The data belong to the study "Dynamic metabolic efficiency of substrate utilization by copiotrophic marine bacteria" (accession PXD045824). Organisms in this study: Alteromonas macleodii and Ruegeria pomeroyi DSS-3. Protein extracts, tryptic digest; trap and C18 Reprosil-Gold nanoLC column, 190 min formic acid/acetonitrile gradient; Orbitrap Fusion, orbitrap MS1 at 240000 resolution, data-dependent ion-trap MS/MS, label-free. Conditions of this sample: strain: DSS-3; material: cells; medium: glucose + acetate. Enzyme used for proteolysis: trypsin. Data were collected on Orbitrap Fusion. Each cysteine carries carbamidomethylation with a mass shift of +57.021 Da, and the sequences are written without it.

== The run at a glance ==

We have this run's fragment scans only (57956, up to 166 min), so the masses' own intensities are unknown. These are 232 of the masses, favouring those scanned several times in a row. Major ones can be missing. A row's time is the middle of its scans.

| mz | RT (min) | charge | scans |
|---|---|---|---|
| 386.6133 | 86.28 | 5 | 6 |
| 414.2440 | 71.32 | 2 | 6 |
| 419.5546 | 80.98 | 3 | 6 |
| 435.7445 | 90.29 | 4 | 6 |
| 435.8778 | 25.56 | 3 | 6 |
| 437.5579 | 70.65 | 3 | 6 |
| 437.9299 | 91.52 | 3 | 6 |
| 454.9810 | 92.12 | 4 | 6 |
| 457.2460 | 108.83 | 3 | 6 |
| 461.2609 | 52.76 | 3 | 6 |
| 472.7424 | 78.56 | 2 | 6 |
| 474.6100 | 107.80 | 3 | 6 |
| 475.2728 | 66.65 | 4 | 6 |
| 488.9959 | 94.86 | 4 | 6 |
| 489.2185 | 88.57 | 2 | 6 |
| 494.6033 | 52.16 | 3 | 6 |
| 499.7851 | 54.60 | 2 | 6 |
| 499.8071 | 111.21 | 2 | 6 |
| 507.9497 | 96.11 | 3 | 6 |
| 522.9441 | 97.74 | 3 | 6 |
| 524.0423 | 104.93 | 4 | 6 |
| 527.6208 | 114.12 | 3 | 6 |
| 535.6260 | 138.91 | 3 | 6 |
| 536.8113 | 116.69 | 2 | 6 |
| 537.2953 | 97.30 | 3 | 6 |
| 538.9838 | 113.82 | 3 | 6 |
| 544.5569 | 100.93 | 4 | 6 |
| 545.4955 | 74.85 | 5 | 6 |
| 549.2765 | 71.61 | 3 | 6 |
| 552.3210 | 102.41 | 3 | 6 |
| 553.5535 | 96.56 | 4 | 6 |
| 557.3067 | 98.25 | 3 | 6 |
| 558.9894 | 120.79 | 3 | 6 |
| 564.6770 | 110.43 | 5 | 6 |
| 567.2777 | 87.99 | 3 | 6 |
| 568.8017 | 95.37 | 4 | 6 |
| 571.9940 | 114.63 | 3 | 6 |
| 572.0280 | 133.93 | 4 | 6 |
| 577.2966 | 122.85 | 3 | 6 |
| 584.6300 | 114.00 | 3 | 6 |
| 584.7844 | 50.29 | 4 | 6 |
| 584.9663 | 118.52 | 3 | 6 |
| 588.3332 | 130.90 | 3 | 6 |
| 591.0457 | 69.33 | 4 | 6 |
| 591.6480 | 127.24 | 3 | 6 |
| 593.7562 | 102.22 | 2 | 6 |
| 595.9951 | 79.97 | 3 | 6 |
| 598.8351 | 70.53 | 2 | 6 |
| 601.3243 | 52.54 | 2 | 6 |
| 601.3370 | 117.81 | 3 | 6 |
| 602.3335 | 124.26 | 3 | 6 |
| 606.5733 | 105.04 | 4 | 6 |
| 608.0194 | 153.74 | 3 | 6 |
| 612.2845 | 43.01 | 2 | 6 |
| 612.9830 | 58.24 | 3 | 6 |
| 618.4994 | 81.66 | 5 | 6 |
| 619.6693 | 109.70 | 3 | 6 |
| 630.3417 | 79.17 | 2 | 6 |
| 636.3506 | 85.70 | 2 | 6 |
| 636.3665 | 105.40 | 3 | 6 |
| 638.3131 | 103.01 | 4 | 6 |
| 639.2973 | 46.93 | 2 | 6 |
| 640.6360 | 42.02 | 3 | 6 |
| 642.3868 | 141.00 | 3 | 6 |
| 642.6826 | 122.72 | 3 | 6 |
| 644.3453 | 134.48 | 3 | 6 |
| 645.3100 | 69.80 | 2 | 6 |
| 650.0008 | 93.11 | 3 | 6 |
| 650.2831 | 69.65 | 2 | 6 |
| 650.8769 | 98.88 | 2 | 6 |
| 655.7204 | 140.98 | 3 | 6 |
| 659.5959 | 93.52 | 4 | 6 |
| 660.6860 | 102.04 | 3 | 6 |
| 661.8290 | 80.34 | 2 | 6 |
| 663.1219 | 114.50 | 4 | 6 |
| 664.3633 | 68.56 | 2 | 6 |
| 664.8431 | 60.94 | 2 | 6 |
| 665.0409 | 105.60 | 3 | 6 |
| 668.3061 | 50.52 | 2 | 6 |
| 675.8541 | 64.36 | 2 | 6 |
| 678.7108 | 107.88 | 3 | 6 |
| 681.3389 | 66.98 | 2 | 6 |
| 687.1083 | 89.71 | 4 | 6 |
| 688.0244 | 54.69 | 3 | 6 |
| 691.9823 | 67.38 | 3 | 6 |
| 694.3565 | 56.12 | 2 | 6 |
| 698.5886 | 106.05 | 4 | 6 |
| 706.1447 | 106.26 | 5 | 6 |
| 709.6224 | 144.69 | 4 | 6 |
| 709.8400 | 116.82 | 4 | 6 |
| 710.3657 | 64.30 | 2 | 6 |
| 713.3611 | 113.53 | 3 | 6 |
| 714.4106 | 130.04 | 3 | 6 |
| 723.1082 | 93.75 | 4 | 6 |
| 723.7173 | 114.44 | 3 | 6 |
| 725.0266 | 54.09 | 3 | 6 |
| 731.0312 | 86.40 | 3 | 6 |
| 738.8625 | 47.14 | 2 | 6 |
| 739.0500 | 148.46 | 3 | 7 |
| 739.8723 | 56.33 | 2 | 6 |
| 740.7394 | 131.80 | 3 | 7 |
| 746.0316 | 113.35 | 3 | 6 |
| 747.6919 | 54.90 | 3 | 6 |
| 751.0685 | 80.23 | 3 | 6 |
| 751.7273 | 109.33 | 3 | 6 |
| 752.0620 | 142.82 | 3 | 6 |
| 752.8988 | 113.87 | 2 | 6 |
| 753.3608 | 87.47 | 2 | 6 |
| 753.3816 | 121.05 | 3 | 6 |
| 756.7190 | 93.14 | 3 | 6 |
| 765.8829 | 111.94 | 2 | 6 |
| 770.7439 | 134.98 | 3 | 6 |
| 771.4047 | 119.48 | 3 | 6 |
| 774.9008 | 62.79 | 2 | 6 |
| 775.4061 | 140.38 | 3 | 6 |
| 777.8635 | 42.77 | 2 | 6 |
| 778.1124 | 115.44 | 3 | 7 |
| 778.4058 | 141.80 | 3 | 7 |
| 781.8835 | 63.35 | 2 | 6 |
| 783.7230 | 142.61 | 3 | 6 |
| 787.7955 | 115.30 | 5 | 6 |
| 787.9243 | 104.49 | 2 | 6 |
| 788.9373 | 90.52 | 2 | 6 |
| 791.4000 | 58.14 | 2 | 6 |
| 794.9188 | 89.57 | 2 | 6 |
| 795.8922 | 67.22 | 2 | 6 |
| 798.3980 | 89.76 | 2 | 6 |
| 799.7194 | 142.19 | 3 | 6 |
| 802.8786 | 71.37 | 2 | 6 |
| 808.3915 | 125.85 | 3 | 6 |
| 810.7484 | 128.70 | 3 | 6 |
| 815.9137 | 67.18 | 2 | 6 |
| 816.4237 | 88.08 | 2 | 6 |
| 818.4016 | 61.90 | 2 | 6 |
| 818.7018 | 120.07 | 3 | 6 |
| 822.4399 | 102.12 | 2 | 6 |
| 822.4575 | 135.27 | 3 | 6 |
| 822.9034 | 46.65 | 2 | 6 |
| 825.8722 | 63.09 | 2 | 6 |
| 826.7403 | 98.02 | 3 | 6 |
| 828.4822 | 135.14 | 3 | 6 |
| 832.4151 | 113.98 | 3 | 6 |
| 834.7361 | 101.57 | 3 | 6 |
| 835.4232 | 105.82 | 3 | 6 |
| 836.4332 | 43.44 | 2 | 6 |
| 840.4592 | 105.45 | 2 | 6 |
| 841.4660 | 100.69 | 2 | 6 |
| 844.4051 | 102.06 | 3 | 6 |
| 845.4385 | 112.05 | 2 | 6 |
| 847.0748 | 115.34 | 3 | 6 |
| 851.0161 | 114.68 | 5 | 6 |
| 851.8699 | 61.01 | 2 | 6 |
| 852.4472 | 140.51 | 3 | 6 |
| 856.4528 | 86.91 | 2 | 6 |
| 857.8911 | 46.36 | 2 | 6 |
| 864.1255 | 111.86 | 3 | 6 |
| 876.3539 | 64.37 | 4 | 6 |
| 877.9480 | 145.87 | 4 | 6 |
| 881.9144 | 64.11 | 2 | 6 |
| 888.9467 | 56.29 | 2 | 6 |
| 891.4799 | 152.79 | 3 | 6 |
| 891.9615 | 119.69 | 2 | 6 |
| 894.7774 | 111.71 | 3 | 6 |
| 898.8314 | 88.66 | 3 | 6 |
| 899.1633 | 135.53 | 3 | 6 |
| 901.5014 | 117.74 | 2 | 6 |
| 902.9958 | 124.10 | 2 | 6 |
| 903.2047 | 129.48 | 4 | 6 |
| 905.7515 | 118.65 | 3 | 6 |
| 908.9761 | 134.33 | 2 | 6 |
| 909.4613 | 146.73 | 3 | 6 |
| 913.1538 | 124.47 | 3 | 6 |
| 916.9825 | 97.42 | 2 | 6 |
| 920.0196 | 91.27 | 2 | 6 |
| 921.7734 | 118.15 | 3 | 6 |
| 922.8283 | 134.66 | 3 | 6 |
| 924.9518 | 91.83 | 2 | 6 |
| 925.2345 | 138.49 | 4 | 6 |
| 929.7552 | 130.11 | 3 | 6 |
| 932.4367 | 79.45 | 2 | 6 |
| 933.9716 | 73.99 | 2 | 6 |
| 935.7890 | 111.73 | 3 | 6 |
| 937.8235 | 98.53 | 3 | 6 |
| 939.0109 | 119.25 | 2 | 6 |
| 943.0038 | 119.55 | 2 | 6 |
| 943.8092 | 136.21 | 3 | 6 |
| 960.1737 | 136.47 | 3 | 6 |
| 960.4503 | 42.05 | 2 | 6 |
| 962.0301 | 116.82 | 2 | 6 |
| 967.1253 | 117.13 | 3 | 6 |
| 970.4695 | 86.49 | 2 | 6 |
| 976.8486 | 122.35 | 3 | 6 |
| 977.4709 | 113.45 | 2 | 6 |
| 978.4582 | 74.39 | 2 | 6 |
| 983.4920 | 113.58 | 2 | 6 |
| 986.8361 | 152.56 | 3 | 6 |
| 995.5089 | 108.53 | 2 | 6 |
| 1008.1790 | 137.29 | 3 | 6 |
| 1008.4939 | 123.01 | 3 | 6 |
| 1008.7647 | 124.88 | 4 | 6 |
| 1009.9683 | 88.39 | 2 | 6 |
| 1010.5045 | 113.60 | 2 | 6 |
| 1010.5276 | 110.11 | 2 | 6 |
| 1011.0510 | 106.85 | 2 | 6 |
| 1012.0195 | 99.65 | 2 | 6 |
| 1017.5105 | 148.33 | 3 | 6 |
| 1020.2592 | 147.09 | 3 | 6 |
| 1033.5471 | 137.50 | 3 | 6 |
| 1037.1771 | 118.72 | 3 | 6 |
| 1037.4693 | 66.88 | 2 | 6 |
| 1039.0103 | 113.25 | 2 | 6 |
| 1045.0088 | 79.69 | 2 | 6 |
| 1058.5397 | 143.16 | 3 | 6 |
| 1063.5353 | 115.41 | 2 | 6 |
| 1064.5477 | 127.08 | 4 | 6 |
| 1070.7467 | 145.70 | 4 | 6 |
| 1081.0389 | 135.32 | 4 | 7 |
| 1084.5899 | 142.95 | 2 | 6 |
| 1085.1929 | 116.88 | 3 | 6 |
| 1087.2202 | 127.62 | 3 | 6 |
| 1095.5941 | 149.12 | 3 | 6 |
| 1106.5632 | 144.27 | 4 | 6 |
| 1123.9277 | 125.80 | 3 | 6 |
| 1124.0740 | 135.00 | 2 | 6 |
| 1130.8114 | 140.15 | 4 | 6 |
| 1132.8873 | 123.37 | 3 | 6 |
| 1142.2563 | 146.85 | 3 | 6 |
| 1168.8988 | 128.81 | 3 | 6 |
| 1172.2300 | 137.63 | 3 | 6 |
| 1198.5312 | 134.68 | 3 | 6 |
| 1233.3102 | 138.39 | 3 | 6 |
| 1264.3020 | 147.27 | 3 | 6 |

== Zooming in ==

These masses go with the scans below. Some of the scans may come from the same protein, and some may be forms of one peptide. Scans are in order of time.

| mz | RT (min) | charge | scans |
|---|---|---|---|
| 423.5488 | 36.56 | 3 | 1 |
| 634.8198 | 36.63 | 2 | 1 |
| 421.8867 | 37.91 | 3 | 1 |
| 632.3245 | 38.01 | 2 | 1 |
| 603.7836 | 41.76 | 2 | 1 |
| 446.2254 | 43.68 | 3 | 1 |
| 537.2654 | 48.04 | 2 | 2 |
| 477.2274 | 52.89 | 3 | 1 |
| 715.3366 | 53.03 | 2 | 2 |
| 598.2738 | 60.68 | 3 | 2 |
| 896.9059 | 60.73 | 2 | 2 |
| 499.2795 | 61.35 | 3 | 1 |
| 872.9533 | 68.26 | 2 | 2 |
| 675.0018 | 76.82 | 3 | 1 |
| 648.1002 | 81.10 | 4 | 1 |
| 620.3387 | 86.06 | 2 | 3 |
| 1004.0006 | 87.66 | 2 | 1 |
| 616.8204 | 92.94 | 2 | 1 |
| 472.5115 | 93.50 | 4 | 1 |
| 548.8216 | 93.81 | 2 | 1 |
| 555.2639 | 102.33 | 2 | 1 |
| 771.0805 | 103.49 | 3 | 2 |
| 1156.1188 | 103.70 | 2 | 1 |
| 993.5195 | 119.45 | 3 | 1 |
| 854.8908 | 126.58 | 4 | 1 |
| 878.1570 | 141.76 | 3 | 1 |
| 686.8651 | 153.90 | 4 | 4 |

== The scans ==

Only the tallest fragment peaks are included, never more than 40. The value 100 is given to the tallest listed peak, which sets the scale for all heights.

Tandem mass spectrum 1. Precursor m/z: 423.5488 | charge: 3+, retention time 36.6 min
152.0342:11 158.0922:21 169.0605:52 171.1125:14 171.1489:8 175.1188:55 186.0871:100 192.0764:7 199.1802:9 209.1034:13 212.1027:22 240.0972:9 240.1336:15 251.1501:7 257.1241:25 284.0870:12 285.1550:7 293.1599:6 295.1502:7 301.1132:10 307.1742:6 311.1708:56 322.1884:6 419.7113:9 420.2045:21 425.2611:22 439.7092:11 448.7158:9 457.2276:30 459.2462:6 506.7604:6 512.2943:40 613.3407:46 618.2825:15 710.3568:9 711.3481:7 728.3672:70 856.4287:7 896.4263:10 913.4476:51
ID: ANAVGQDTSLHR
Posterior probability: 0.99
From: Copper-translocating P-type ATPase (SPO3520, Q5LMP3)
Fragment assignments: [(186.0871, "b_2+"), (728.3672, "y_6+"), (175.1188, "y_1+"), (169.0605, "b_2-NH3+"), (913.4476, "y_8+"), (613.3407, "y_5+"), (512.2943, "y_4+"), (457.2276, "y_8++"), (257.1241, "b_3+"), (425.2611, "y_3+"), (420.2045, "y_7-NH3++"), (158.0922, "a_2+"), (171.1125, "internal AV"), (301.1132, "internal GQD"), (896.4263, "y_8-NH3+"), (240.0972, "b_3-NH3+"), (710.3568, "y_6-H2O+"), (448.7158, "y_8-NH3++"), (419.7113, "y_7-H2O++"), (295.1502, "y_2-NH3+"), (285.1550, "internal NAV"), (251.1501, "internal LH"), (711.3481, "y_6-NH3+"), (856.4287, "y_7+"), (506.7604, "y_9++"), (307.1742, "y_5++")]

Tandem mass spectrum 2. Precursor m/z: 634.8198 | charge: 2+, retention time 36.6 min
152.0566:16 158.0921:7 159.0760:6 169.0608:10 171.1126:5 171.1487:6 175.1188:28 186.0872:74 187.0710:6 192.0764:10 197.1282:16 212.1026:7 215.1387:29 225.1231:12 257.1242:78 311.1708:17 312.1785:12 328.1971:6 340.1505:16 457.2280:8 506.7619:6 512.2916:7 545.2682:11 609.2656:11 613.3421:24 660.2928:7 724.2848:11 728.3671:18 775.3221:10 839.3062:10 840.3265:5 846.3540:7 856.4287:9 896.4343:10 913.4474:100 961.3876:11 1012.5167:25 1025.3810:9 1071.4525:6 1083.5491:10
The same neutral mass as scan 1, in a different charge state and at about the same time. Recurring here: that scan's y_1+, y_4+, y_5+, y_6+, y_7+, y_8+, y_8++ and y_9++.
ID: ANAVGQDTSLHR
Posterior probability: 0.99
From: Copper-translocating P-type ATPase (SPO3520, Q5LMP3)
Fragment assignments: [(913.4474, "y_8+"), (257.1242, "b_3+"), (186.0872, "b_2+"), (175.1188, "y_1+"), (1012.5167, "y_9+"), (613.3421, "y_5+"), (728.3671, "y_6+"), (312.1785, "y_2+"), (169.0608, "b_2-NH3+"), (1083.5491, "y_10+"), (856.4287, "y_7+"), (457.2280, "y_8++"), (512.2916, "y_4+"), (158.0921, "a_2+"), (506.7619, "y_9++"), (171.1126, "internal AV")]

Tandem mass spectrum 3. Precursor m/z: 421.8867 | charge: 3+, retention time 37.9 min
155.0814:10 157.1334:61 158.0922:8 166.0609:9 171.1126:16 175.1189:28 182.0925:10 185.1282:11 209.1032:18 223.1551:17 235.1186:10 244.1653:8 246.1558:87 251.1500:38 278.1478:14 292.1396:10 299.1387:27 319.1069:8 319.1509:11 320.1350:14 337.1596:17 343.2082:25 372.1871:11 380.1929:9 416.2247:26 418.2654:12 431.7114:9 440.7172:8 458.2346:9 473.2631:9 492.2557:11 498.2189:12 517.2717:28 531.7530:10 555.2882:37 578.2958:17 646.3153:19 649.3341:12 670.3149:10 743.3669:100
ID: ALQAHPGVEDAR
Posterior probability: 0.99
From: Copper-translocating P-type ATPase (SPO3520, Q5LMP3)
Fragment assignments: [(743.3669, "y_7+"), (246.1558, "y_2+"), (157.1334, "a_2+"), (175.1189, "y_1+"), (646.3153, "y_6+"), (209.1032, "internal AH"), (337.1596, "internal QAH"), (498.2189, "internal PGVED"), (185.1282, "b_2+"), (372.1871, "y_7++"), (235.1186, "internal HP"), (531.7530, "y_10-NH3++"), (155.0814, "internal PG"), (292.1396, "internal HPG"), (431.7114, "y_8-H2O++"), (440.7172, "y_8++"), (158.0922, "y_1-NH3+")]

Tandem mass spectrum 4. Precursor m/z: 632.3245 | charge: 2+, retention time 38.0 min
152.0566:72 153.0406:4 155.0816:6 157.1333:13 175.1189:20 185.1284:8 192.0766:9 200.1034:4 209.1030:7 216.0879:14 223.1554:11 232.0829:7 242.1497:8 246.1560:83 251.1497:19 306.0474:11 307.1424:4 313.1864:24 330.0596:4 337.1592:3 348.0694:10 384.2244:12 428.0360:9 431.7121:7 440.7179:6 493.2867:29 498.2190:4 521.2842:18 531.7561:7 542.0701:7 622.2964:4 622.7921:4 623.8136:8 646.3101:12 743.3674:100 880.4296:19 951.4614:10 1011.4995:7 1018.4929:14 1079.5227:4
Same neutral mass as scan 3, at another charge and at about the same time. The peaks in common include that scan's b_2+, y_1+, y_2+, y_6+, y_7+ and y_8++.
ID: ALQAHPGVEDAR
Posterior probability: 0.99
From: Copper-translocating P-type ATPase (SPO3520, Q5LMP3)
Fragment assignments: [(743.3674, "y_7+"), (246.1560, "y_2+"), (493.2867, "a_5+"), (313.1864, "b_3+"), (175.1189, "y_1+"), (880.4296, "y_8+"), (521.2842, "b_5+"), (1018.4929, "b_10+"), (157.1333, "a_2+"), (646.3101, "y_6+"), (384.2244, "b_4+"), (951.4614, "y_9+"), (185.1284, "b_2+"), (623.8136, "precursor-NH3++"), (242.1497, "internal LQ"), (531.7561, "y_10-NH3++"), (431.7121, "y_8-H2O++"), (209.1030, "internal AH"), (155.0816, "internal PG"), (440.7179, "y_8++"), (498.2190, "internal PGVED"), (200.1034, "internal QA"), (1079.5227, "y_10+"), (337.1592, "internal QAH")]

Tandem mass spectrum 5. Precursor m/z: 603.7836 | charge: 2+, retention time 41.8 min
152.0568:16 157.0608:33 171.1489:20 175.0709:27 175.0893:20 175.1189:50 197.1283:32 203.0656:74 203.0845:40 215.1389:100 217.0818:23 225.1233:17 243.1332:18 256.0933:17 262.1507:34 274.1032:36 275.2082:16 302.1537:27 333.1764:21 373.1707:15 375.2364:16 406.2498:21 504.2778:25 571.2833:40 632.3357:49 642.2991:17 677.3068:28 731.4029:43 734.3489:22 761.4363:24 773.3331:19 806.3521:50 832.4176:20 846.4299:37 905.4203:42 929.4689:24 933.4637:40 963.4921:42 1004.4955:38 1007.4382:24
ID: SDASDVQETVR
Posterior probability: 0.99
From: Sulfopropanediol 3-dehydrogenase (hpsN, Q5LVV1)
Fragment assignments: [(203.0656, "b_2+"), (175.1189, "y_1+"), (632.3357, "y_5+"), (731.4029, "y_6+"), (933.4637, "y_8+"), (1004.4955, "y_9+"), (846.4299, "y_7+"), (274.1032, "b_3+"), (175.0709, "a_2+"), (504.2778, "y_4+"), (256.0933, "b_3-H2O+"), (375.2364, "y_3+"), (373.1707, "internal ASDV")]

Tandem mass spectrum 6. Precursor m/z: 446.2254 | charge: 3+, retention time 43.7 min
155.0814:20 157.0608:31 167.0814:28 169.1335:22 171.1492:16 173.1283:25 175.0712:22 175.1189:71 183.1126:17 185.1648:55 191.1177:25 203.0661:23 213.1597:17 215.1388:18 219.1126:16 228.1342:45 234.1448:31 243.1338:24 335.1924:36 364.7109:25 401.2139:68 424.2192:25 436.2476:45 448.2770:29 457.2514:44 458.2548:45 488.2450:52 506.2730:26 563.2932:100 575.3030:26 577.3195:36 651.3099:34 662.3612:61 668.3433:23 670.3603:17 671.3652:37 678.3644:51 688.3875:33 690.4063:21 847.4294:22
ID: EMTKPVYSPER
Posterior probability: 0.99
From: tRNA (cytidine/uridine-2'-O-)-methyltransferase TrmJ (trmJ, Q5LRS0)
Fragment assignments: [(175.1189, "y_1+"), (401.2139, "y_3+"), (488.2450, "y_4+"), (651.3099, "y_5+"), (424.2192, "y_7++"), (668.3433, "b_6-H2O+"), (847.4294, "y_7+")]
Apparently also in the isolation window: GAVVGPYAR, charge 2, m/z 445.25; its peaks: b_3+ 228.1342, y_4+ 506.2730, y_5+ 563.2932, y_6+ 662.3612

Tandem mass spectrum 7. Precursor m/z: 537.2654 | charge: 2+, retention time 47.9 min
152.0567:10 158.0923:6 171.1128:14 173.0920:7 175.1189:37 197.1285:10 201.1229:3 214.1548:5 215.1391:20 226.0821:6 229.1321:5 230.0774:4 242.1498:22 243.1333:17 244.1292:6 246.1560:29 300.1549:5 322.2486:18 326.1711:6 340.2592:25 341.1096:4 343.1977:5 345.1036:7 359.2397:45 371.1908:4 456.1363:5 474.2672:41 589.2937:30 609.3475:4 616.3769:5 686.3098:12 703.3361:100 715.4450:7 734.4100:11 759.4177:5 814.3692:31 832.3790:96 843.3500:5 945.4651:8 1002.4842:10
ID: AGLENDDIAR
Posterior probability: 0.99
From: tRNA (cytidine/uridine-2'-O-)-methyltransferase TrmJ (trmJ, Q5LRS0)
Fragment assignments: [(703.3361, "y_6+"), (832.3790, "y_7+"), (359.2397, "y_3+"), (474.2672, "y_4+"), (175.1189, "y_1+"), (814.3692, "y_7-H2O+"), (589.2937, "y_5+"), (246.1560, "y_2+"), (242.1498, "b_3+"), (215.1391, "internal LE-CO"), (243.1333, "internal LE"), (171.1128, "internal GL"), (686.3098, "y_6-NH3+"), (1002.4842, "y_9+"), (945.4651, "y_8+"), (345.1036, "internal NDD"), (158.0923, "y_1-NH3+"), (229.1321, "y_2-NH3+"), (343.1977, "a_4+"), (300.1549, "internal GLE"), (214.1548, "a_3+"), (230.0774, "internal ND"), (371.1908, "b_4+")]

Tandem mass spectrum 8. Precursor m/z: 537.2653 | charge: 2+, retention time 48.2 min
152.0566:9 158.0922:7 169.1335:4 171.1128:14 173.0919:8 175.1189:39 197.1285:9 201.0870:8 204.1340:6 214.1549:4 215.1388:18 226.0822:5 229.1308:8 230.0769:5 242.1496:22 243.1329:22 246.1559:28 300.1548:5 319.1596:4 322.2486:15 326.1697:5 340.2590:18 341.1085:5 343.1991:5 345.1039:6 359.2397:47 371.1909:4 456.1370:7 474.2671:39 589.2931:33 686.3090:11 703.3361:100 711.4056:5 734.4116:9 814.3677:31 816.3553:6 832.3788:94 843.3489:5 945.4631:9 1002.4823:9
The same precursor as scan 7 and at about the same time. The peaks in common include scan 7's y_2+, y_3+, y_4+, y_5+, y_6+, y_7+, y_8+ and y_9+.
ID: AGLENDDIAR
Posterior probability: 0.99
From: tRNA (cytidine/uridine-2'-O-)-methyltransferase TrmJ (trmJ, Q5LRS0)
Fragment assignments: [(703.3361, "y_6+"), (832.3788, "y_7+"), (359.2397, "y_3+"), (474.2671, "y_4+"), (175.1189, "y_1+"), (589.2931, "y_5+"), (814.3677, "y_7-H2O+"), (246.1559, "y_2+"), (242.1496, "b_3+"), (243.1329, "internal LE"), (215.1388, "internal LE-CO"), (171.1128, "internal GL"), (686.3090, "y_6-NH3+"), (1002.4823, "y_9+"), (945.4631, "y_8+"), (229.1308, "y_2-NH3+"), (158.0922, "y_1-NH3+"), (345.1039, "internal NDD"), (300.1548, "internal GLE"), (343.1991, "a_4+"), (230.0769, "internal ND"), (214.1549, "a_3+"), (371.1909, "b_4+")]

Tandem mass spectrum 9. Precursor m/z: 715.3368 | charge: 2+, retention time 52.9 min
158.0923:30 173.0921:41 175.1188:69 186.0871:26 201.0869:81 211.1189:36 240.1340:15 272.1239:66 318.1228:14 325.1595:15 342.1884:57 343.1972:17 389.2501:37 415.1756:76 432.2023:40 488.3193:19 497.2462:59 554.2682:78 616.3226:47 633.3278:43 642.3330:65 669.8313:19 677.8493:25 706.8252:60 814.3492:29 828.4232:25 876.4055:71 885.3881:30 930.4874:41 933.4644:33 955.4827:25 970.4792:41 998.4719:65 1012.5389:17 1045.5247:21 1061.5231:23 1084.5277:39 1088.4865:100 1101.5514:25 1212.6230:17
ID: NARPDMEALPCR
Posterior probability: 0.99
From: prephenate dehydratase (SPO3539, Q5LMM4)
Fragment assignments: [(1088.4865, "y_9+"), (554.2682, "b_5+"), (415.1756, "y_3-NH3+"), (876.4055, "y_7+"), (175.1188, "y_1+"), (998.4719, "b_9+"), (706.8252, "precursor-NH3++"), (342.1884, "b_3+"), (616.3226, "y_5+"), (970.4792, "a_9+"), (432.2023, "y_3+"), (885.3881, "b_8+"), (158.0923, "a_2+"), (814.3492, "b_7+"), (186.0871, "b_2+"), (325.1595, "b_3-NH3+"), (318.1228, "y_2-NH3+")]
Apparently also in the isolation window: AEALADRVEEKAAG, charge 2, m/z 715.37; its peaks: b_2+ 201.0869, b_3+ 272.1239, b_9+ 955.4827, y_10+ 1045.5247, b_10+ 1084.5277, b_11+ 1212.6230

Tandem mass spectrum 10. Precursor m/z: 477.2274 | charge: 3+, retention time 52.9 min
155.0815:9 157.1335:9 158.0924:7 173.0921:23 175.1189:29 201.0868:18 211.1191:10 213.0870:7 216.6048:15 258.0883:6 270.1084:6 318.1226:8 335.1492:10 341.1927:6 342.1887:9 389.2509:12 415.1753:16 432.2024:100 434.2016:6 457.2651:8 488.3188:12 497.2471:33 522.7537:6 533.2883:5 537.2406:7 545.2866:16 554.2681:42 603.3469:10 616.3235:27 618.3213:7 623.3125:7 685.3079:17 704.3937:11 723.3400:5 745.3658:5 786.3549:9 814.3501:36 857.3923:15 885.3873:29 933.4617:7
Same neutral mass as scan 9, at another charge and at about the same time. The peaks in common include that scan's b_3+, b_5+, b_7+, b_8+, y_1+, y_3+ and y_5+.
ID: NARPDMEALPCR
Posterior probability: 0.99
From: prephenate dehydratase (SPO3539, Q5LMM4)
Fragment assignments: [(432.2024, "y_3+"), (554.2681, "b_5+"), (814.3501, "b_7+"), (175.1189, "y_1+"), (885.3873, "b_8+"), (616.3235, "y_5+"), (173.0921, "internal EA-CO"), (201.0868, "internal EA"), (685.3079, "b_6+"), (415.1753, "y_3-NH3+"), (545.2866, "y_4+"), (216.6048, "y_3++"), (857.3923, "a_8+"), (335.1492, "y_2+"), (211.1191, "b_4-H2O++"), (786.3549, "a_7+"), (342.1887, "b_3+"), (318.1226, "y_2-NH3+"), (158.0924, "a_2+"), (537.2406, "b_5-NH3+"), (213.0870, "internal PD"), (258.0883, "internal PC"), (745.3658, "y_6+")]
Apparently also in the isolation window: ARPGDPETDVLTR, charge 3, m/z 476.25; its peaks: y_3+ 389.2509, y_4+ 488.3188, b_5+ 497.2471, y_5+ 603.3469, y_6+ 704.3937, b_7+ 723.3400

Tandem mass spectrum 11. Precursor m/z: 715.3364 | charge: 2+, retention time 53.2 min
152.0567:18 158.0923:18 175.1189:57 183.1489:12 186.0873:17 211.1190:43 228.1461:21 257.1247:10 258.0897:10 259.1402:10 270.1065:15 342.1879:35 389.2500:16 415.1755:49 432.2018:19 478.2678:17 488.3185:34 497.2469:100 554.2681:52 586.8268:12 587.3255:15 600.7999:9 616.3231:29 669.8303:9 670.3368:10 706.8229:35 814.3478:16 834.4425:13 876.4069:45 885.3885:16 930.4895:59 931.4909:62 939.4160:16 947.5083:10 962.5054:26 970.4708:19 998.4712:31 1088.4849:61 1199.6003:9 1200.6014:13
The same precursor as scan 9 and at about the same time. Recurring here: that scan's b_7+, b_8+, b_9+, y_1+, y_3+, y_5+, y_7+ and y_9+.
ID: NARPDMEALPCR
Posterior probability: 0.99
From: prephenate dehydratase (SPO3539, Q5LMM4)
Fragment assignments: [(1088.4849, "y_9+"), (175.1189, "y_1+"), (554.2681, "b_5+"), (415.1755, "y_3-NH3+"), (876.4069, "y_7+"), (706.8229, "precursor-NH3++"), (342.1879, "b_3+"), (998.4712, "b_9+"), (616.3231, "y_5+"), (432.2018, "y_3+"), (970.4708, "a_9+"), (158.0923, "a_2+"), (186.0873, "b_2+"), (814.3478, "b_7+"), (885.3885, "b_8+"), (258.0897, "internal PC")]
Apparently also in the isolation window: ARPGDPETDVLTR, charge 2, m/z 713.87; its peaks: b_2+ 228.1461, y_3+ 389.2500, y_4+ 488.3185, b_5+ 497.2469, y_8+ 930.4895, b_9+ 939.4160

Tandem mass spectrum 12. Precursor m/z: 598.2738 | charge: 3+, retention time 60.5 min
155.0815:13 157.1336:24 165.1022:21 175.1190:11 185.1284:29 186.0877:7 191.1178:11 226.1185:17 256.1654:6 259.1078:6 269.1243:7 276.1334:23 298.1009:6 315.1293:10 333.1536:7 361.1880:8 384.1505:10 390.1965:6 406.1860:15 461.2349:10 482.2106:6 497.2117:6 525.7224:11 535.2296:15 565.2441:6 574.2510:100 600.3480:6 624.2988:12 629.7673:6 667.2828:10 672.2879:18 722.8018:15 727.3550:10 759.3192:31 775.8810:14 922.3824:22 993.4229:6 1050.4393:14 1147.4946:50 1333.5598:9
ID: IAFQGEPGAYSHEACR
Posterior probability: 0.99
From: prephenate dehydratase (SPO3539, Q5LMM4)
Fragment assignments: [(574.2510, "y_10++"), (1147.4946, "y_10+"), (759.3192, "y_6+"), (185.1284, "b_2+"), (157.1336, "a_2+"), (276.1334, "internal FQ"), (922.3824, "y_7+"), (672.2879, "y_5+"), (226.1185, "internal PGA"), (722.8018, "y_13-NH3++"), (406.1860, "y_3+"), (535.2296, "y_4+"), (1050.4393, "y_9+"), (155.0815, "internal PG"), (525.7224, "y_9++"), (175.1190, "y_1+"), (315.1293, "internal QGE"), (667.2828, "y_12++"), (1333.5598, "y_12+"), (333.1536, "internal FQG"), (186.0877, "internal QG"), (993.4229, "y_8+"), (629.7673, "y_11-H2O++"), (565.2441, "y_10-H2O++"), (497.2117, "y_8++")]

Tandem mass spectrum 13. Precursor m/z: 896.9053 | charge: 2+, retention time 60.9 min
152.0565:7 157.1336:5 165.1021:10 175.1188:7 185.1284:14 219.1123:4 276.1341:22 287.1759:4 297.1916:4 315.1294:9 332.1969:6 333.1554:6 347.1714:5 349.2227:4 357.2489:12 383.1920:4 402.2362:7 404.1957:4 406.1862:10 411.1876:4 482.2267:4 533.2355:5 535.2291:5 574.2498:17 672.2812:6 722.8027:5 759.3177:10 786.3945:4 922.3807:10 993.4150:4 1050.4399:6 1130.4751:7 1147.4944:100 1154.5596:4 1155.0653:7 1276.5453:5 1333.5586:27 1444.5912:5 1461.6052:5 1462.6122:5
The same neutral mass as scan 12, in a different charge state and at about the same time. The peaks in common include scan 12's y_5+, y_6+, y_7+, y_8+, y_9+, y_10+, y_10++ and y_12+.
ID: IAFQGEPGAYSHEACR
Posterior probability: 0.99
From: prephenate dehydratase (SPO3539, Q5LMM4)
Fragment assignments: [(1147.4944, "y_10+"), (1333.5586, "y_12+"), (276.1341, "internal FQ"), (574.2498, "y_10++"), (185.1284, "b_2+"), (922.3807, "y_7+"), (406.1862, "y_3+"), (759.3177, "y_6+"), (315.1294, "internal QGE"), (175.1188, "y_1+"), (1130.4751, "y_10-NH3+"), (672.2812, "y_5+"), (1050.4399, "y_9+"), (332.1969, "b_3+"), (333.1554, "internal FQG"), (157.1336, "a_2+"), (1462.6122, "y_13+ isotope"), (535.2291, "y_4+"), (1276.5453, "y_11+"), (1461.6052, "y_13+"), (347.1714, "internal AFQ"), (1444.5912, "y_13-NH3+"), (722.8027, "y_13-NH3++"), (219.1123, "internal AF"), (993.4150, "y_8+")]

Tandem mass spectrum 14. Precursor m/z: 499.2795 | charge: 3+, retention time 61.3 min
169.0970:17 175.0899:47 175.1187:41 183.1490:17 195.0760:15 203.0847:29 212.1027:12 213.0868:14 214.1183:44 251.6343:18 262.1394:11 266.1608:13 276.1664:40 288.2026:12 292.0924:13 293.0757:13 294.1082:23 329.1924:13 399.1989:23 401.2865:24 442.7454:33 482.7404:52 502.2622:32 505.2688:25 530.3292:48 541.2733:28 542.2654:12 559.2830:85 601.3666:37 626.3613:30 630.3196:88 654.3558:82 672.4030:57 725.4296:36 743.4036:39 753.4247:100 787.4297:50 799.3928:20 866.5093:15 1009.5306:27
ID: ARPESLVIAGPETR
Posterior probability: 0.99
From: Glyceraldehyde-3-phosphate dehydrogenase, type I (gap-2, Q5LV27)
Fragment assignments: [(753.4247, "b_7+"), (630.3196, "y_6+"), (559.2830, "y_5+"), (654.3558, "b_6+"), (175.1187, "y_1+"), (276.1664, "y_2+"), (743.4036, "y_7+"), (725.4296, "a_7+"), (502.2622, "y_4+"), (626.3613, "a_6+"), (541.2733, "b_5+"), (251.6343, "y_4++"), (866.5093, "b_8+")]

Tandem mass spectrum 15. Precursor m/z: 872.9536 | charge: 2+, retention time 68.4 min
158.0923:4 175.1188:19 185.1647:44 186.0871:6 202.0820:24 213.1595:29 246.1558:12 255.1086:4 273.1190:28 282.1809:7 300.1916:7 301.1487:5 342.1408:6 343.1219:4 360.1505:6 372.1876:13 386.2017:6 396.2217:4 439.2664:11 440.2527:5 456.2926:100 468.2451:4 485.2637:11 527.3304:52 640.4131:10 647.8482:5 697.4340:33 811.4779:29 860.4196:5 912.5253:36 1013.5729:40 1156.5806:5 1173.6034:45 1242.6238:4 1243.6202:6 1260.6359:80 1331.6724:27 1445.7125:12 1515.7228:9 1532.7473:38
ID: IVSNASCTTNGLAPLAR
Posterior probability: 0.99
From: Glyceraldehyde-3-phosphate dehydrogenase, type I (gap-2, Q5LV27)
Fragment assignments: [(456.2926, "y_4+"), (1260.6359, "y_12+"), (527.3304, "y_5+"), (1173.6034, "y_11+"), (185.1647, "a_2+"), (1013.5729, "y_10+"), (1532.7473, "y_15+"), (912.5253, "y_9+"), (697.4340, "y_7+"), (213.1595, "b_2+"), (811.4779, "y_8+"), (273.1190, "internal SNA"), (1331.6724, "y_13+"), (202.0820, "internal SN"), (175.1188, "y_1+"), (372.1876, "internal VSNA"), (246.1558, "y_2+"), (1445.7125, "y_14+"), (439.2664, "y_4-NH3+"), (640.4131, "y_6+"), (1515.7228, "y_15-NH3+"), (282.1809, "b_3-H2O+"), (300.1916, "b_3+"), (360.1505, "internal SNAS"), (186.0871, "internal NA"), (1243.6202, "y_12-H2O+ isotope"), (386.2017, "internal TNGL"), (301.1487, "internal VSN"), (1156.5806, "y_11-NH3+"), (468.2451, "b_5-NH3+"), (255.1086, "internal SNA-H2O"), (158.0923, "y_1-NH3+"), (1242.6238, "y_12-H2O+"), (396.2217, "b_4-H2O+")]

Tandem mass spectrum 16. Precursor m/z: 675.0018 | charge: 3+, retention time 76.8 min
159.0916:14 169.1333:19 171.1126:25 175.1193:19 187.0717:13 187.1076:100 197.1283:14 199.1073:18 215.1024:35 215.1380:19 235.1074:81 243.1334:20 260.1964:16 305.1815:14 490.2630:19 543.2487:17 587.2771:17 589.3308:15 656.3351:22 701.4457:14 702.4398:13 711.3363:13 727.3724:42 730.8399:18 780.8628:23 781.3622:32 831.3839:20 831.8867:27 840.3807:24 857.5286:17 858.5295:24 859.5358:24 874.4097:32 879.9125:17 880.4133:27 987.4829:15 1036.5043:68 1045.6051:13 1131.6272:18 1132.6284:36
ID: RGEAELAM[+15.9949]LPVENTTYGR
Posterior probability: 0.90
From: prephenate dehydratase (SPO3539, Q5LMM4)
Fragment assignments: [(1036.5043, "y_9+"), (727.3724, "b_7+"), (874.4097, "b_8+"), (840.3807, "y_7+"), (656.3351, "b_6+"), (175.1193, "y_1+"), (543.2487, "b_5+"), (987.4829, "b_9+"), (711.3363, "y_6+")]

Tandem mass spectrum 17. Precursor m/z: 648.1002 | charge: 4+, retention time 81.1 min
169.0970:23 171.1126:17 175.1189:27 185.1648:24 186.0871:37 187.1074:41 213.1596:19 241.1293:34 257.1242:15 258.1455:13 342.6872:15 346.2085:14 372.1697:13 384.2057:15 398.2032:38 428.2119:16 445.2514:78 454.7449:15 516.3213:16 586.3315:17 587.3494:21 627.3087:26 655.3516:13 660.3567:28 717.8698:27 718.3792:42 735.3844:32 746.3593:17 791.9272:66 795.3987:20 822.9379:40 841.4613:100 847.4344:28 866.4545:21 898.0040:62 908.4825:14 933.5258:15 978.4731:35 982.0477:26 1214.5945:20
ID: PSDKAQPAIVLVRPQMGENIGAAAR
Posterior probability: 0.90
From: tRNA (cytidine/uridine-2'-O-)-methyltransferase TrmJ (trmJ, Q5LRS0)
Fragment assignments: [(841.4613, "y_16++"), (445.2514, "y_5+"), (791.9272, "y_15++"), (898.0040, "y_17++"), (398.2032, "b_8++"), (735.3844, "y_14++"), (175.1189, "y_1+"), (627.3087, "b_6+"), (982.0477, "y_19++"), (185.1648, "internal IV-CO"), (169.0970, "internal PA"), (795.3987, "b_8+"), (1214.5945, "y_12+"), (213.1596, "internal IV"), (171.1126, "internal IG"), (428.2119, "b_4+"), (454.7449, "b_9++"), (933.5258, "y_18++"), (908.4825, "b_9+"), (655.3516, "y_7-NH3+")]

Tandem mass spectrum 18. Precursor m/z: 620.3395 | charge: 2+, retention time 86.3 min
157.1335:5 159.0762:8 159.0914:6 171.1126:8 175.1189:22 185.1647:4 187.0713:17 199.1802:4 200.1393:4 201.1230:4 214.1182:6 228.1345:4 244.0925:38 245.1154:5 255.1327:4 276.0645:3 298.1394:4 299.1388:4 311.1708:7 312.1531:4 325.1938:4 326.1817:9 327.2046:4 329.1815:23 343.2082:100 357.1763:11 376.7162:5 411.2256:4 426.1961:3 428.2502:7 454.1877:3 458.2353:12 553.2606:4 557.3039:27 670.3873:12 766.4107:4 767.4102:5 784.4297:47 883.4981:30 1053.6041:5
ID: GEGLVNIVDPAR
Posterior probability: 0.99
From: D-isomer specific 2-hydroxyacid dehydrogenase family protein (SPO1700, Q5LSR6)
Fragment assignments: [(343.2082, "y_3+"), (784.4297, "y_7+"), (244.0925, "b_3+"), (883.4981, "y_8+"), (557.3039, "y_5+"), (329.1815, "a_4+"), (175.1189, "y_1+"), (187.0713, "b_2+"), (670.3873, "y_6+"), (458.2353, "y_4+"), (357.1763, "b_4+"), (326.1817, "y_3-NH3+"), (159.0762, "a_2+"), (171.1126, "internal GL"), (214.1182, "internal VN"), (1053.6041, "y_10+"), (767.4102, "y_7-NH3+"), (228.1345, "internal NI"), (200.1393, "internal NI-CO"), (312.1531, "internal VDP"), (327.2046, "internal LVN"), (553.2606, "b_6-NH3+")]

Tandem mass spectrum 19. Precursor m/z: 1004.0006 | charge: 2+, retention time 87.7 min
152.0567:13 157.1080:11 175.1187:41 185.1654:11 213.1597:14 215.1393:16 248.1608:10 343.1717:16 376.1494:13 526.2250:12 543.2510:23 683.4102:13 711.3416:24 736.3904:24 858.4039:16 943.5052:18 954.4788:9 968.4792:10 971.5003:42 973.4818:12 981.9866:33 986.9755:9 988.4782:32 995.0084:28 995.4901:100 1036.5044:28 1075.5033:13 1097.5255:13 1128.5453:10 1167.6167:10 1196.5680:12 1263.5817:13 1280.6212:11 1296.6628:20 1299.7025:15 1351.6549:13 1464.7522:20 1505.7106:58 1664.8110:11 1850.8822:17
Compared with scan 16, the neutral mass is about 16.00 Da lighter. The peaks in common include scan 16's b_5+, y_1+, y_6+ and y_9+. Moved by the same mass: scan 16's b_8+ to 858.4039, b_9+ to 971.5003.
ID: RGEAELAMLPVENTTYGR
Posterior probability: 0.99
From: prephenate dehydratase (SPO3539, Q5LMM4)
Fragment assignments: [(995.4901, "precursor-NH3++"), (971.5003, "b_9+"), (175.1187, "y_1+"), (995.0084, "precursor-H2O++"), (1036.5044, "y_9+"), (711.3416, "y_6+"), (543.2510, "b_5+"), (1296.6628, "b_12+"), (1464.7522, "y_13+"), (943.5052, "a_9+"), (1850.8822, "y_17+"), (858.4039, "b_8+"), (343.1717, "b_3+"), (1351.6549, "y_12+"), (1263.5817, "y_11-NH3+"), (526.2250, "b_5-NH3+"), (1664.8110, "y_15+"), (1280.6212, "y_11+"), (157.1080, "y_1-H2O+"), (1167.6167, "b_11+"), (954.4788, "b_9-NH3+")]

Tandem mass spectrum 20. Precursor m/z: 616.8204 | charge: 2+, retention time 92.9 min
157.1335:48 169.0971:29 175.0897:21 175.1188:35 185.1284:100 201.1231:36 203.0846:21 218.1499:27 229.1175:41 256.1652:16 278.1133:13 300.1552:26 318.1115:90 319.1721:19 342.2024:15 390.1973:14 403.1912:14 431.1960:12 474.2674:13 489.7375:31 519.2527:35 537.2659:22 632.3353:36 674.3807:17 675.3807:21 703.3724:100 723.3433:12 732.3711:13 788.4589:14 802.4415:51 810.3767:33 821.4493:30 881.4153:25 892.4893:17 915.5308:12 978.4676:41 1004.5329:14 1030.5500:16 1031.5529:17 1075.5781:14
ID: MADLVAIAESGR
Posterior probability: 0.99
From: Copper-translocating P-type ATPase (SPO3520, Q5LMP3)
Fragment assignments: [(703.3724, "y_7+"), (318.1115, "b_3+"), (802.4415, "y_8+"), (632.3353, "y_6+"), (519.2527, "y_5+"), (175.1188, "y_1+"), (300.1552, "internal ADL"), (203.0846, "b_2+"), (175.0897, "a_2+"), (319.1721, "y_3+"), (1031.5529, "y_10+ isotope"), (1030.5500, "y_10+"), (431.1960, "b_4+"), (915.5308, "y_9+")]
Apparently also in the isolation window: IAAPASWFGDAK, charge 2, m/z 617.32; its peaks: b_2+ 185.1284, y_2+ 218.1499, b_3+ 256.1652, y_4+ 390.1973, y_5+ 537.2659, y_6+ 723.3433, y_7+ 810.3767, y_8+ 881.4153, y_9+ 978.4676

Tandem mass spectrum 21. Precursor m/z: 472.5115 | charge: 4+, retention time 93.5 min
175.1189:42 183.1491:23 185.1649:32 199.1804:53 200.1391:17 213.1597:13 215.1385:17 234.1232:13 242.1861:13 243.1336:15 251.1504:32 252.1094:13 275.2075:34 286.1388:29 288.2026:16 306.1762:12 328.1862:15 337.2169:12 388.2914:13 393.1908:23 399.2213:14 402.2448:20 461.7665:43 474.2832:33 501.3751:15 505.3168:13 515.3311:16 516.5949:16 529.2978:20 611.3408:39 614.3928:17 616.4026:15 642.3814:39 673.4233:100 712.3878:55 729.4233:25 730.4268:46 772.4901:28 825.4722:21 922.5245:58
ID: IILHNSDTAPLTHWLR
Posterior probability: 0.99
From: D-isomer specific 2-hydroxyacid dehydrogenase family protein (SPO1700, Q5LSR6)
Fragment assignments: [(922.5245, "y_7+"), (712.3878, "y_5+"), (199.1804, "a_2+"), (461.7665, "y_7++"), (175.1189, "y_1+"), (611.3408, "y_4+"), (474.2832, "y_3+"), (825.4722, "y_6+"), (516.5949, "y_13+++"), (288.2026, "y_2+"), (306.1762, "y_4++")]
Apparently also in the isolation window: AKLESLVGDLIKK, charge 3, m/z 471.96; its peaks: b_2+ 200.1391, y_2+ 275.2075, y_3+ 388.2914, y_4+ 501.3751, b_5+ 529.2978, y_5+ 616.4026, b_6+ 642.3814, y_6+ 673.4233, y_7+ 772.4901

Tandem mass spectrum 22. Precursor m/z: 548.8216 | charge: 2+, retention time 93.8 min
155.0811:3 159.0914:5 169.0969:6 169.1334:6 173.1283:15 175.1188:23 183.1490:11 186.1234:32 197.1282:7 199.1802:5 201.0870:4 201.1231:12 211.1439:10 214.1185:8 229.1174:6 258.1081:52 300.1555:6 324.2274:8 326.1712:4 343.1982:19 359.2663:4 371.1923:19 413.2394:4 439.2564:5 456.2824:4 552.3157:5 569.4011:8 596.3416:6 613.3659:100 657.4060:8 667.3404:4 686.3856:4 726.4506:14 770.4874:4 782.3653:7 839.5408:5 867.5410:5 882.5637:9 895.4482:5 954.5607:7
ID: AADLIPVLER
Posterior probability: 0.99
From: Copper-translocating P-type ATPase (SPO3520, Q5LMP3)
Fragment assignments: [(613.3659, "y_5+"), (258.1081, "b_3+"), (175.1188, "y_1+"), (371.1923, "b_4+"), (343.1982, "a_4+"), (726.4506, "y_6+"), (183.1490, "internal IP-CO"), (211.1439, "internal IP"), (324.2274, "internal LIP"), (954.5607, "y_8+"), (197.1282, "internal PV"), (300.1555, "internal ADL"), (169.1334, "internal PV-CO"), (596.3416, "y_5-NH3+"), (229.1174, "internal DL"), (439.2564, "internal DLIP"), (839.5408, "y_7+"), (413.2394, "internal ADLI")]
Apparently also in the isolation window: SLIDDYLTR, charge 2, m/z 548.29; its peaks: b_2+ 201.1231, y_4+ 552.3157, y_5+ 667.3404, y_6+ 782.3653, y_7+ 895.4482

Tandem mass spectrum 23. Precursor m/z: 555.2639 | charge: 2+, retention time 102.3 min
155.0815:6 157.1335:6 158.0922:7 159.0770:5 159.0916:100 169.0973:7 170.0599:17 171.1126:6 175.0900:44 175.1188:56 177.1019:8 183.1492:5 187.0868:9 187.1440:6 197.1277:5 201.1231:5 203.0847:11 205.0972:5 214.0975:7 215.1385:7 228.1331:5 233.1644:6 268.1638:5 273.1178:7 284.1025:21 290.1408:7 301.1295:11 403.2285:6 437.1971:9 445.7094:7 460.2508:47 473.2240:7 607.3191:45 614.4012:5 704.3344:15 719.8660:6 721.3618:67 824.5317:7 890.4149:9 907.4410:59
ID: AMWNFGLDR
Posterior probability: 0.99
From: tRNA (cytidine/uridine-2'-O-)-methyltransferase TrmJ (trmJ, Q5LRS0)
Fragment assignments: [(159.0916, "W immonium"), (721.3618, "y_6+"), (907.4410, "y_7+"), (175.1188, "y_1+"), (460.2508, "y_4+"), (607.3191, "y_5+"), (175.0900, "a_2+"), (704.3344, "y_6-NH3+"), (203.0847, "b_2+"), (301.1295, "internal WN"), (890.4149, "y_7-NH3+"), (177.1019, "internal FG-CO"), (158.0922, "y_1-NH3+"), (273.1178, "y_2-NH3+"), (445.7094, "y_7-NH3++"), (171.1126, "internal GL"), (403.2285, "y_3+"), (205.0972, "internal FG")]

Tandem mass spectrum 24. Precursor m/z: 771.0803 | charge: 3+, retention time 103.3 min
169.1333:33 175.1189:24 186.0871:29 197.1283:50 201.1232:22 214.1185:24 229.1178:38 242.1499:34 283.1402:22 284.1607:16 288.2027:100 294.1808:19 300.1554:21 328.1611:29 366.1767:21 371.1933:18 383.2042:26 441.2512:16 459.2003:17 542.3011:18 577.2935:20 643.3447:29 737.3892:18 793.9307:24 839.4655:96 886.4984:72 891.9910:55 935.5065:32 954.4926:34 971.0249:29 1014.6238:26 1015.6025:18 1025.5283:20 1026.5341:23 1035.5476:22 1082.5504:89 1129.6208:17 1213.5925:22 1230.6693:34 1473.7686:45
ID: AAVEASPVLGWTDKPLVSSDLR
Posterior probability: 0.99
From: Glyceraldehyde-3-phosphate dehydrogenase, type I (gap-2, Q5LV27)
Fragment assignments: [(288.2027, "y_2+"), (886.4984, "y_8+"), (891.9910, "y_16++"), (197.1283, "internal PV"), (1473.7686, "y_13+"), (229.1178, "internal VE"), (1230.6693, "y_11+"), (242.1499, "b_3+"), (169.1333, "internal PV-CO"), (935.5065, "y_17++"), (971.0249, "y_18++"), (175.1189, "y_1+"), (793.9307, "y_14++"), (1026.5341, "y_19-H2O++"), (1035.5476, "y_19++"), (201.1232, "internal VE-CO"), (300.1554, "internal AVE"), (577.2935, "y_5+"), (737.3892, "y_13++"), (371.1933, "b_4+"), (1129.6208, "y_10+"), (284.1607, "internal SPV")]

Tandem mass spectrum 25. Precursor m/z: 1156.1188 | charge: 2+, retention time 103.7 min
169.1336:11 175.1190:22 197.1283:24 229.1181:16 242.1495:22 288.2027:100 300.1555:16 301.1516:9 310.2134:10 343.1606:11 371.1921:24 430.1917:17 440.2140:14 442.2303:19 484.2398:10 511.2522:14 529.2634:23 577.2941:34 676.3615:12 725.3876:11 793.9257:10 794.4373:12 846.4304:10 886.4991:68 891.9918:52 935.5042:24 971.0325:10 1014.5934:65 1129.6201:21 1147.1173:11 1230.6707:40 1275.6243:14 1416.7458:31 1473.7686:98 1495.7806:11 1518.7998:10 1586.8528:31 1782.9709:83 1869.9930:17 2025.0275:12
Same neutral mass as scan 24, at another charge and at about the same time. Recurring here: scan 24's y_8+, y_10+, y_11+, y_13+, y_14++, y_16++, y_17++ and y_18++.
ID: AAVEASPVLGWTDKPLVSSDLR
Posterior probability: 0.99
From: Glyceraldehyde-3-phosphate dehydrogenase, type I (gap-2, Q5LV27)
Fragment assignments: [(288.2027, "y_2+"), (1473.7686, "y_13+"), (1782.9709, "y_16+"), (886.4991, "y_8+"), (1014.5934, "y_9+"), (891.9918, "y_16++"), (1230.6707, "y_11+"), (577.2941, "y_5+"), (1416.7458, "y_12+"), (1586.8528, "y_14+"), (935.5042, "y_17++"), (371.1921, "b_4+"), (197.1283, "internal PV"), (529.2634, "b_6+"), (242.1495, "b_3+"), (175.1190, "y_1+"), (1129.6201, "y_10+"), (442.2303, "b_5+"), (1869.9930, "y_17+"), (229.1181, "internal VE"), (300.1555, "internal AVE"), (511.2522, "b_6-H2O+"), (676.3615, "y_6+"), (725.3876, "b_8+"), (169.1336, "internal PV-CO"), (1147.1173, "precursor-H2O++"), (310.2134, "internal PVL"), (793.9257, "y_14++"), (971.0325, "y_18++")]

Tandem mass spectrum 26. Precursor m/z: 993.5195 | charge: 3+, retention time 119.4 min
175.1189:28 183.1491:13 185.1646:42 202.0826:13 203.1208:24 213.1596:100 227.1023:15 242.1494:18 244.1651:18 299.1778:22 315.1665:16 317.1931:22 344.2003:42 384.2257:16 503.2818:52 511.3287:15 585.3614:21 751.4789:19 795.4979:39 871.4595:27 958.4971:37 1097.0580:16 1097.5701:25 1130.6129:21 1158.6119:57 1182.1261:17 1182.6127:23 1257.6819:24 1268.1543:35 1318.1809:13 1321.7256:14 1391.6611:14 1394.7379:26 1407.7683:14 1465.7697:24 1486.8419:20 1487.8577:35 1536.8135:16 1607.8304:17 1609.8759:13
ID: VLMVGDGLNDTAALAAAHVSISPASALDAAR picked at isotope +1
Posterior probability: 0.98
From: Copper-translocating P-type ATPase (SPO3520, Q5LMP3)
Fragment assignments: [(213.1596, "b_2+"), (1158.6119, "y_12+"), (344.2003, "b_3+"), (185.1646, "a_2+"), (958.4971, "y_10+"), (1268.1543, "y_27++"), (175.1189, "y_1+"), (871.4595, "y_9+"), (1394.7379, "y_14+"), (1257.6819, "y_13+"), (1465.7697, "y_15+"), (317.1931, "y_3+"), (1607.8304, "y_17+"), (1182.1261, "y_25++"), (1097.0580, "y_23++"), (1536.8135, "y_16+")]

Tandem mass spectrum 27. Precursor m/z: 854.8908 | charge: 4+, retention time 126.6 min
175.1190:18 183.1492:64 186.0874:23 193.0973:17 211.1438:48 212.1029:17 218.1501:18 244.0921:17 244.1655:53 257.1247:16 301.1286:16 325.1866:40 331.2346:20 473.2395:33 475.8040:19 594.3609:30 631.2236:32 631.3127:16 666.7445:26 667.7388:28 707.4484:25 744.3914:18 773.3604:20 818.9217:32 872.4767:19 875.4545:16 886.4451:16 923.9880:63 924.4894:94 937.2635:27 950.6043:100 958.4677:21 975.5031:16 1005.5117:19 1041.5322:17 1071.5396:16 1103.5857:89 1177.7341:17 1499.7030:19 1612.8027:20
ID: no peptide assigned

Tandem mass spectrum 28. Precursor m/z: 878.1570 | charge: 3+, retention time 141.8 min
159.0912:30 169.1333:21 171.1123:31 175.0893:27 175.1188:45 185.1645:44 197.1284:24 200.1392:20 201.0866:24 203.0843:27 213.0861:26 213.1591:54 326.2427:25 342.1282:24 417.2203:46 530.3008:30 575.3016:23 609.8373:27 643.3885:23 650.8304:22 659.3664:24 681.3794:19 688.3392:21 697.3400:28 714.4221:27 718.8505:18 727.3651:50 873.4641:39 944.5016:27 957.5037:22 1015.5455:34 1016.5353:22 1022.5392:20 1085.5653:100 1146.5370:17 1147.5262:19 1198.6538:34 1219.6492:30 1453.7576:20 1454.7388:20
ID: VLISGPSPAAEITVVLGANEALLGNAR
Posterior probability: 0.90
From: Glyceraldehyde-3-phosphate dehydrogenase, type I (gap-2, Q5LV27)
Fragment assignments: [(1085.5653, "y_11+"), (213.1591, "b_2+"), (417.2203, "y_4+"), (175.1188, "y_1+"), (185.1645, "a_2+"), (1198.6538, "y_12+"), (530.3008, "y_5+"), (714.4221, "y_7+"), (326.2427, "b_3+"), (643.3885, "y_6+"), (957.5037, "y_9+"), (1022.5392, "b_11+")]

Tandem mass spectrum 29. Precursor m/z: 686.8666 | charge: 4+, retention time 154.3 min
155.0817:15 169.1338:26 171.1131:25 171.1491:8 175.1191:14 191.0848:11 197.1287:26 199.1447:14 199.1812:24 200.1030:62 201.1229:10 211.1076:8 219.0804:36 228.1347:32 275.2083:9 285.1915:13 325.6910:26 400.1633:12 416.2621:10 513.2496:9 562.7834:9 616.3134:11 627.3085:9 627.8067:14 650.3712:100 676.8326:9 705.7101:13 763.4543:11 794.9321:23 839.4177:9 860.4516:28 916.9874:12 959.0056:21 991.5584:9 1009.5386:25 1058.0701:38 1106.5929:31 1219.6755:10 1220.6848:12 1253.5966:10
ID: AGALSMVPTTSSATHLIDEVLPHLAGR
Posterior probability: 0.90
From: Glyceraldehyde-3-phosphate dehydrogenase, type I (gap-2, Q5LV27)
Fragment assignments: [(650.3712, "y_6+"), (200.1030, "b_3+"), (1058.0701, "y_20++"), (219.0804, "internal SM"), (1106.5929, "y_10+"), (197.1287, "internal VP"), (325.6910, "y_6++"), (169.1338, "internal VP-CO"), (1009.5386, "y_19++"), (959.0056, "y_18++"), (175.1191, "y_1+"), (705.7101, "y_20+++"), (1220.6848, "y_11+ isotope"), (763.4543, "y_7+"), (191.0848, "internal SM-CO"), (1219.6755, "y_11+"), (201.1229, "internal LS"), (416.2621, "y_4+"), (513.2496, "b_6-H2O+"), (991.5584, "y_9+")]

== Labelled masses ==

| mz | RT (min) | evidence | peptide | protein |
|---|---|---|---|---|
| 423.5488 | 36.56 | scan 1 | ANAVGQDTSLHR | Copper-translocating P-type ATPase (Q5LMP3) |
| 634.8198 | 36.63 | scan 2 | ANAVGQDTSLHR | Copper-translocating P-type ATPase (Q5LMP3) |
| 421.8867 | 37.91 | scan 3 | ALQAHPGVEDAR | Copper-translocating P-type ATPase (Q5LMP3) |
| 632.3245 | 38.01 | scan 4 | ALQAHPGVEDAR | Copper-translocating P-type ATPase (Q5LMP3) |
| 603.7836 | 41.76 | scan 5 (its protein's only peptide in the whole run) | SDASDVQETVR | hpsN (rests on one peptide) |
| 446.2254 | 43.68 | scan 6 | EMTKPVYSPER | trmJ |
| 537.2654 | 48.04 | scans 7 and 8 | AGLENDDIAR | trmJ |
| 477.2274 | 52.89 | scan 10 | NARPDMEALPCR | prephenate dehydratase (Q5LMM4) |
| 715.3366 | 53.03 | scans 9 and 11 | NARPDMEALPCR | prephenate dehydratase (Q5LMM4) |
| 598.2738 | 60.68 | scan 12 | IAFQGEPGAYSHEACR | prephenate dehydratase (Q5LMM4) |
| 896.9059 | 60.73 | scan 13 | IAFQGEPGAYSHEACR | prephenate dehydratase (Q5LMM4) |
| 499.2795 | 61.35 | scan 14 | ARPESLVIAGPETR | gap-2 |
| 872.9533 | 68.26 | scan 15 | IVSNASCTTNGLAPLAR | gap-2 |
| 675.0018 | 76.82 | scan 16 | RGEAELAM[+15.9949]LPVENTTYGR | prephenate dehydratase (Q5LMM4) |
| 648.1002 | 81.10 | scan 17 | PSDKAQPAIVLVRPQMGENIGAAAR | trmJ |
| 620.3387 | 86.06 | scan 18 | GEGLVNIVDPAR | D-isomer specific 2-hydroxyacid dehydrogenase family protein (Q5LSR6) |
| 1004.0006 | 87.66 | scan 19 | RGEAELAMLPVENTTYGR | prephenate dehydratase (Q5LMM4) |
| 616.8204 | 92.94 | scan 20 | MADLVAIAESGR | Copper-translocating P-type ATPase (Q5LMP3) |
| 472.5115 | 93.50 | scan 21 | IILHNSDTAPLTHWLR | D-isomer specific 2-hydroxyacid dehydrogenase family protein (Q5LSR6) |
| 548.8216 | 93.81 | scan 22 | AADLIPVLER | Copper-translocating P-type ATPase (Q5LMP3) |
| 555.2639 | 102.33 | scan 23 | AMWNFGLDR | trmJ |
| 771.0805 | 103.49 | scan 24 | AAVEASPVLGWTDKPLVSSDLR | gap-2 |
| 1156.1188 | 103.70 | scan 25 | AAVEASPVLGWTDKPLVSSDLR | gap-2 |
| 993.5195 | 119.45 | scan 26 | VLMVGDGLNDTAALAAAHVSISPASALDAAR picked at isotope +1 | Copper-translocating P-type ATPase (Q5LMP3) |
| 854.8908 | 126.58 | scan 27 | unassigned | - |
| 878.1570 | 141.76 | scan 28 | VLISGPSPAAEITVVLGANEALLGNAR | gap-2 |
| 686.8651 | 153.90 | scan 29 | AGALSMVPTTSSATHLIDEVLPHLAGR | gap-2 |

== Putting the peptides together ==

- Scans 1, 2, 3, 4, 20, 22 and 26: 5 peptides of Copper-translocating P-type ATPase (SPO3520, Q5LMP3). These scans cover residues 51-62, 80-89, 326-349 and 619-649 of its 725 residues.
- Scans 6, 7, 8, 17 and 23: 4 peptides of tRNA (cytidine/uridine-2'-O-)-methyltransferase TrmJ (trmJ, Q5LRS0). These scans cover residues 2-35, 89-99 and 123-132 of its 248 residues.
- Scans 9, 10, 11, 12, 13, 16 and 19: 3 peptides of prephenate dehydratase (SPO3539, Q5LMM4). These scans cover residues 12-39 and 50-67 of its 284 residues.
- Scans 14, 15, 24, 25, 28 and 29: 5 peptides of Glyceraldehyde-3-phosphate dehydrogenase, type I (gap-2, Q5LV27). These scans cover residues 116-159, 197-223 and 260-295 of its 327 residues.
- Scans 18 and 21: 2 peptides of D-isomer specific 2-hydroxyacid dehydrogenase family protein (SPO1700, Q5LSR6). These scans cover residues 7-22 and 309-320 of its 322 residues.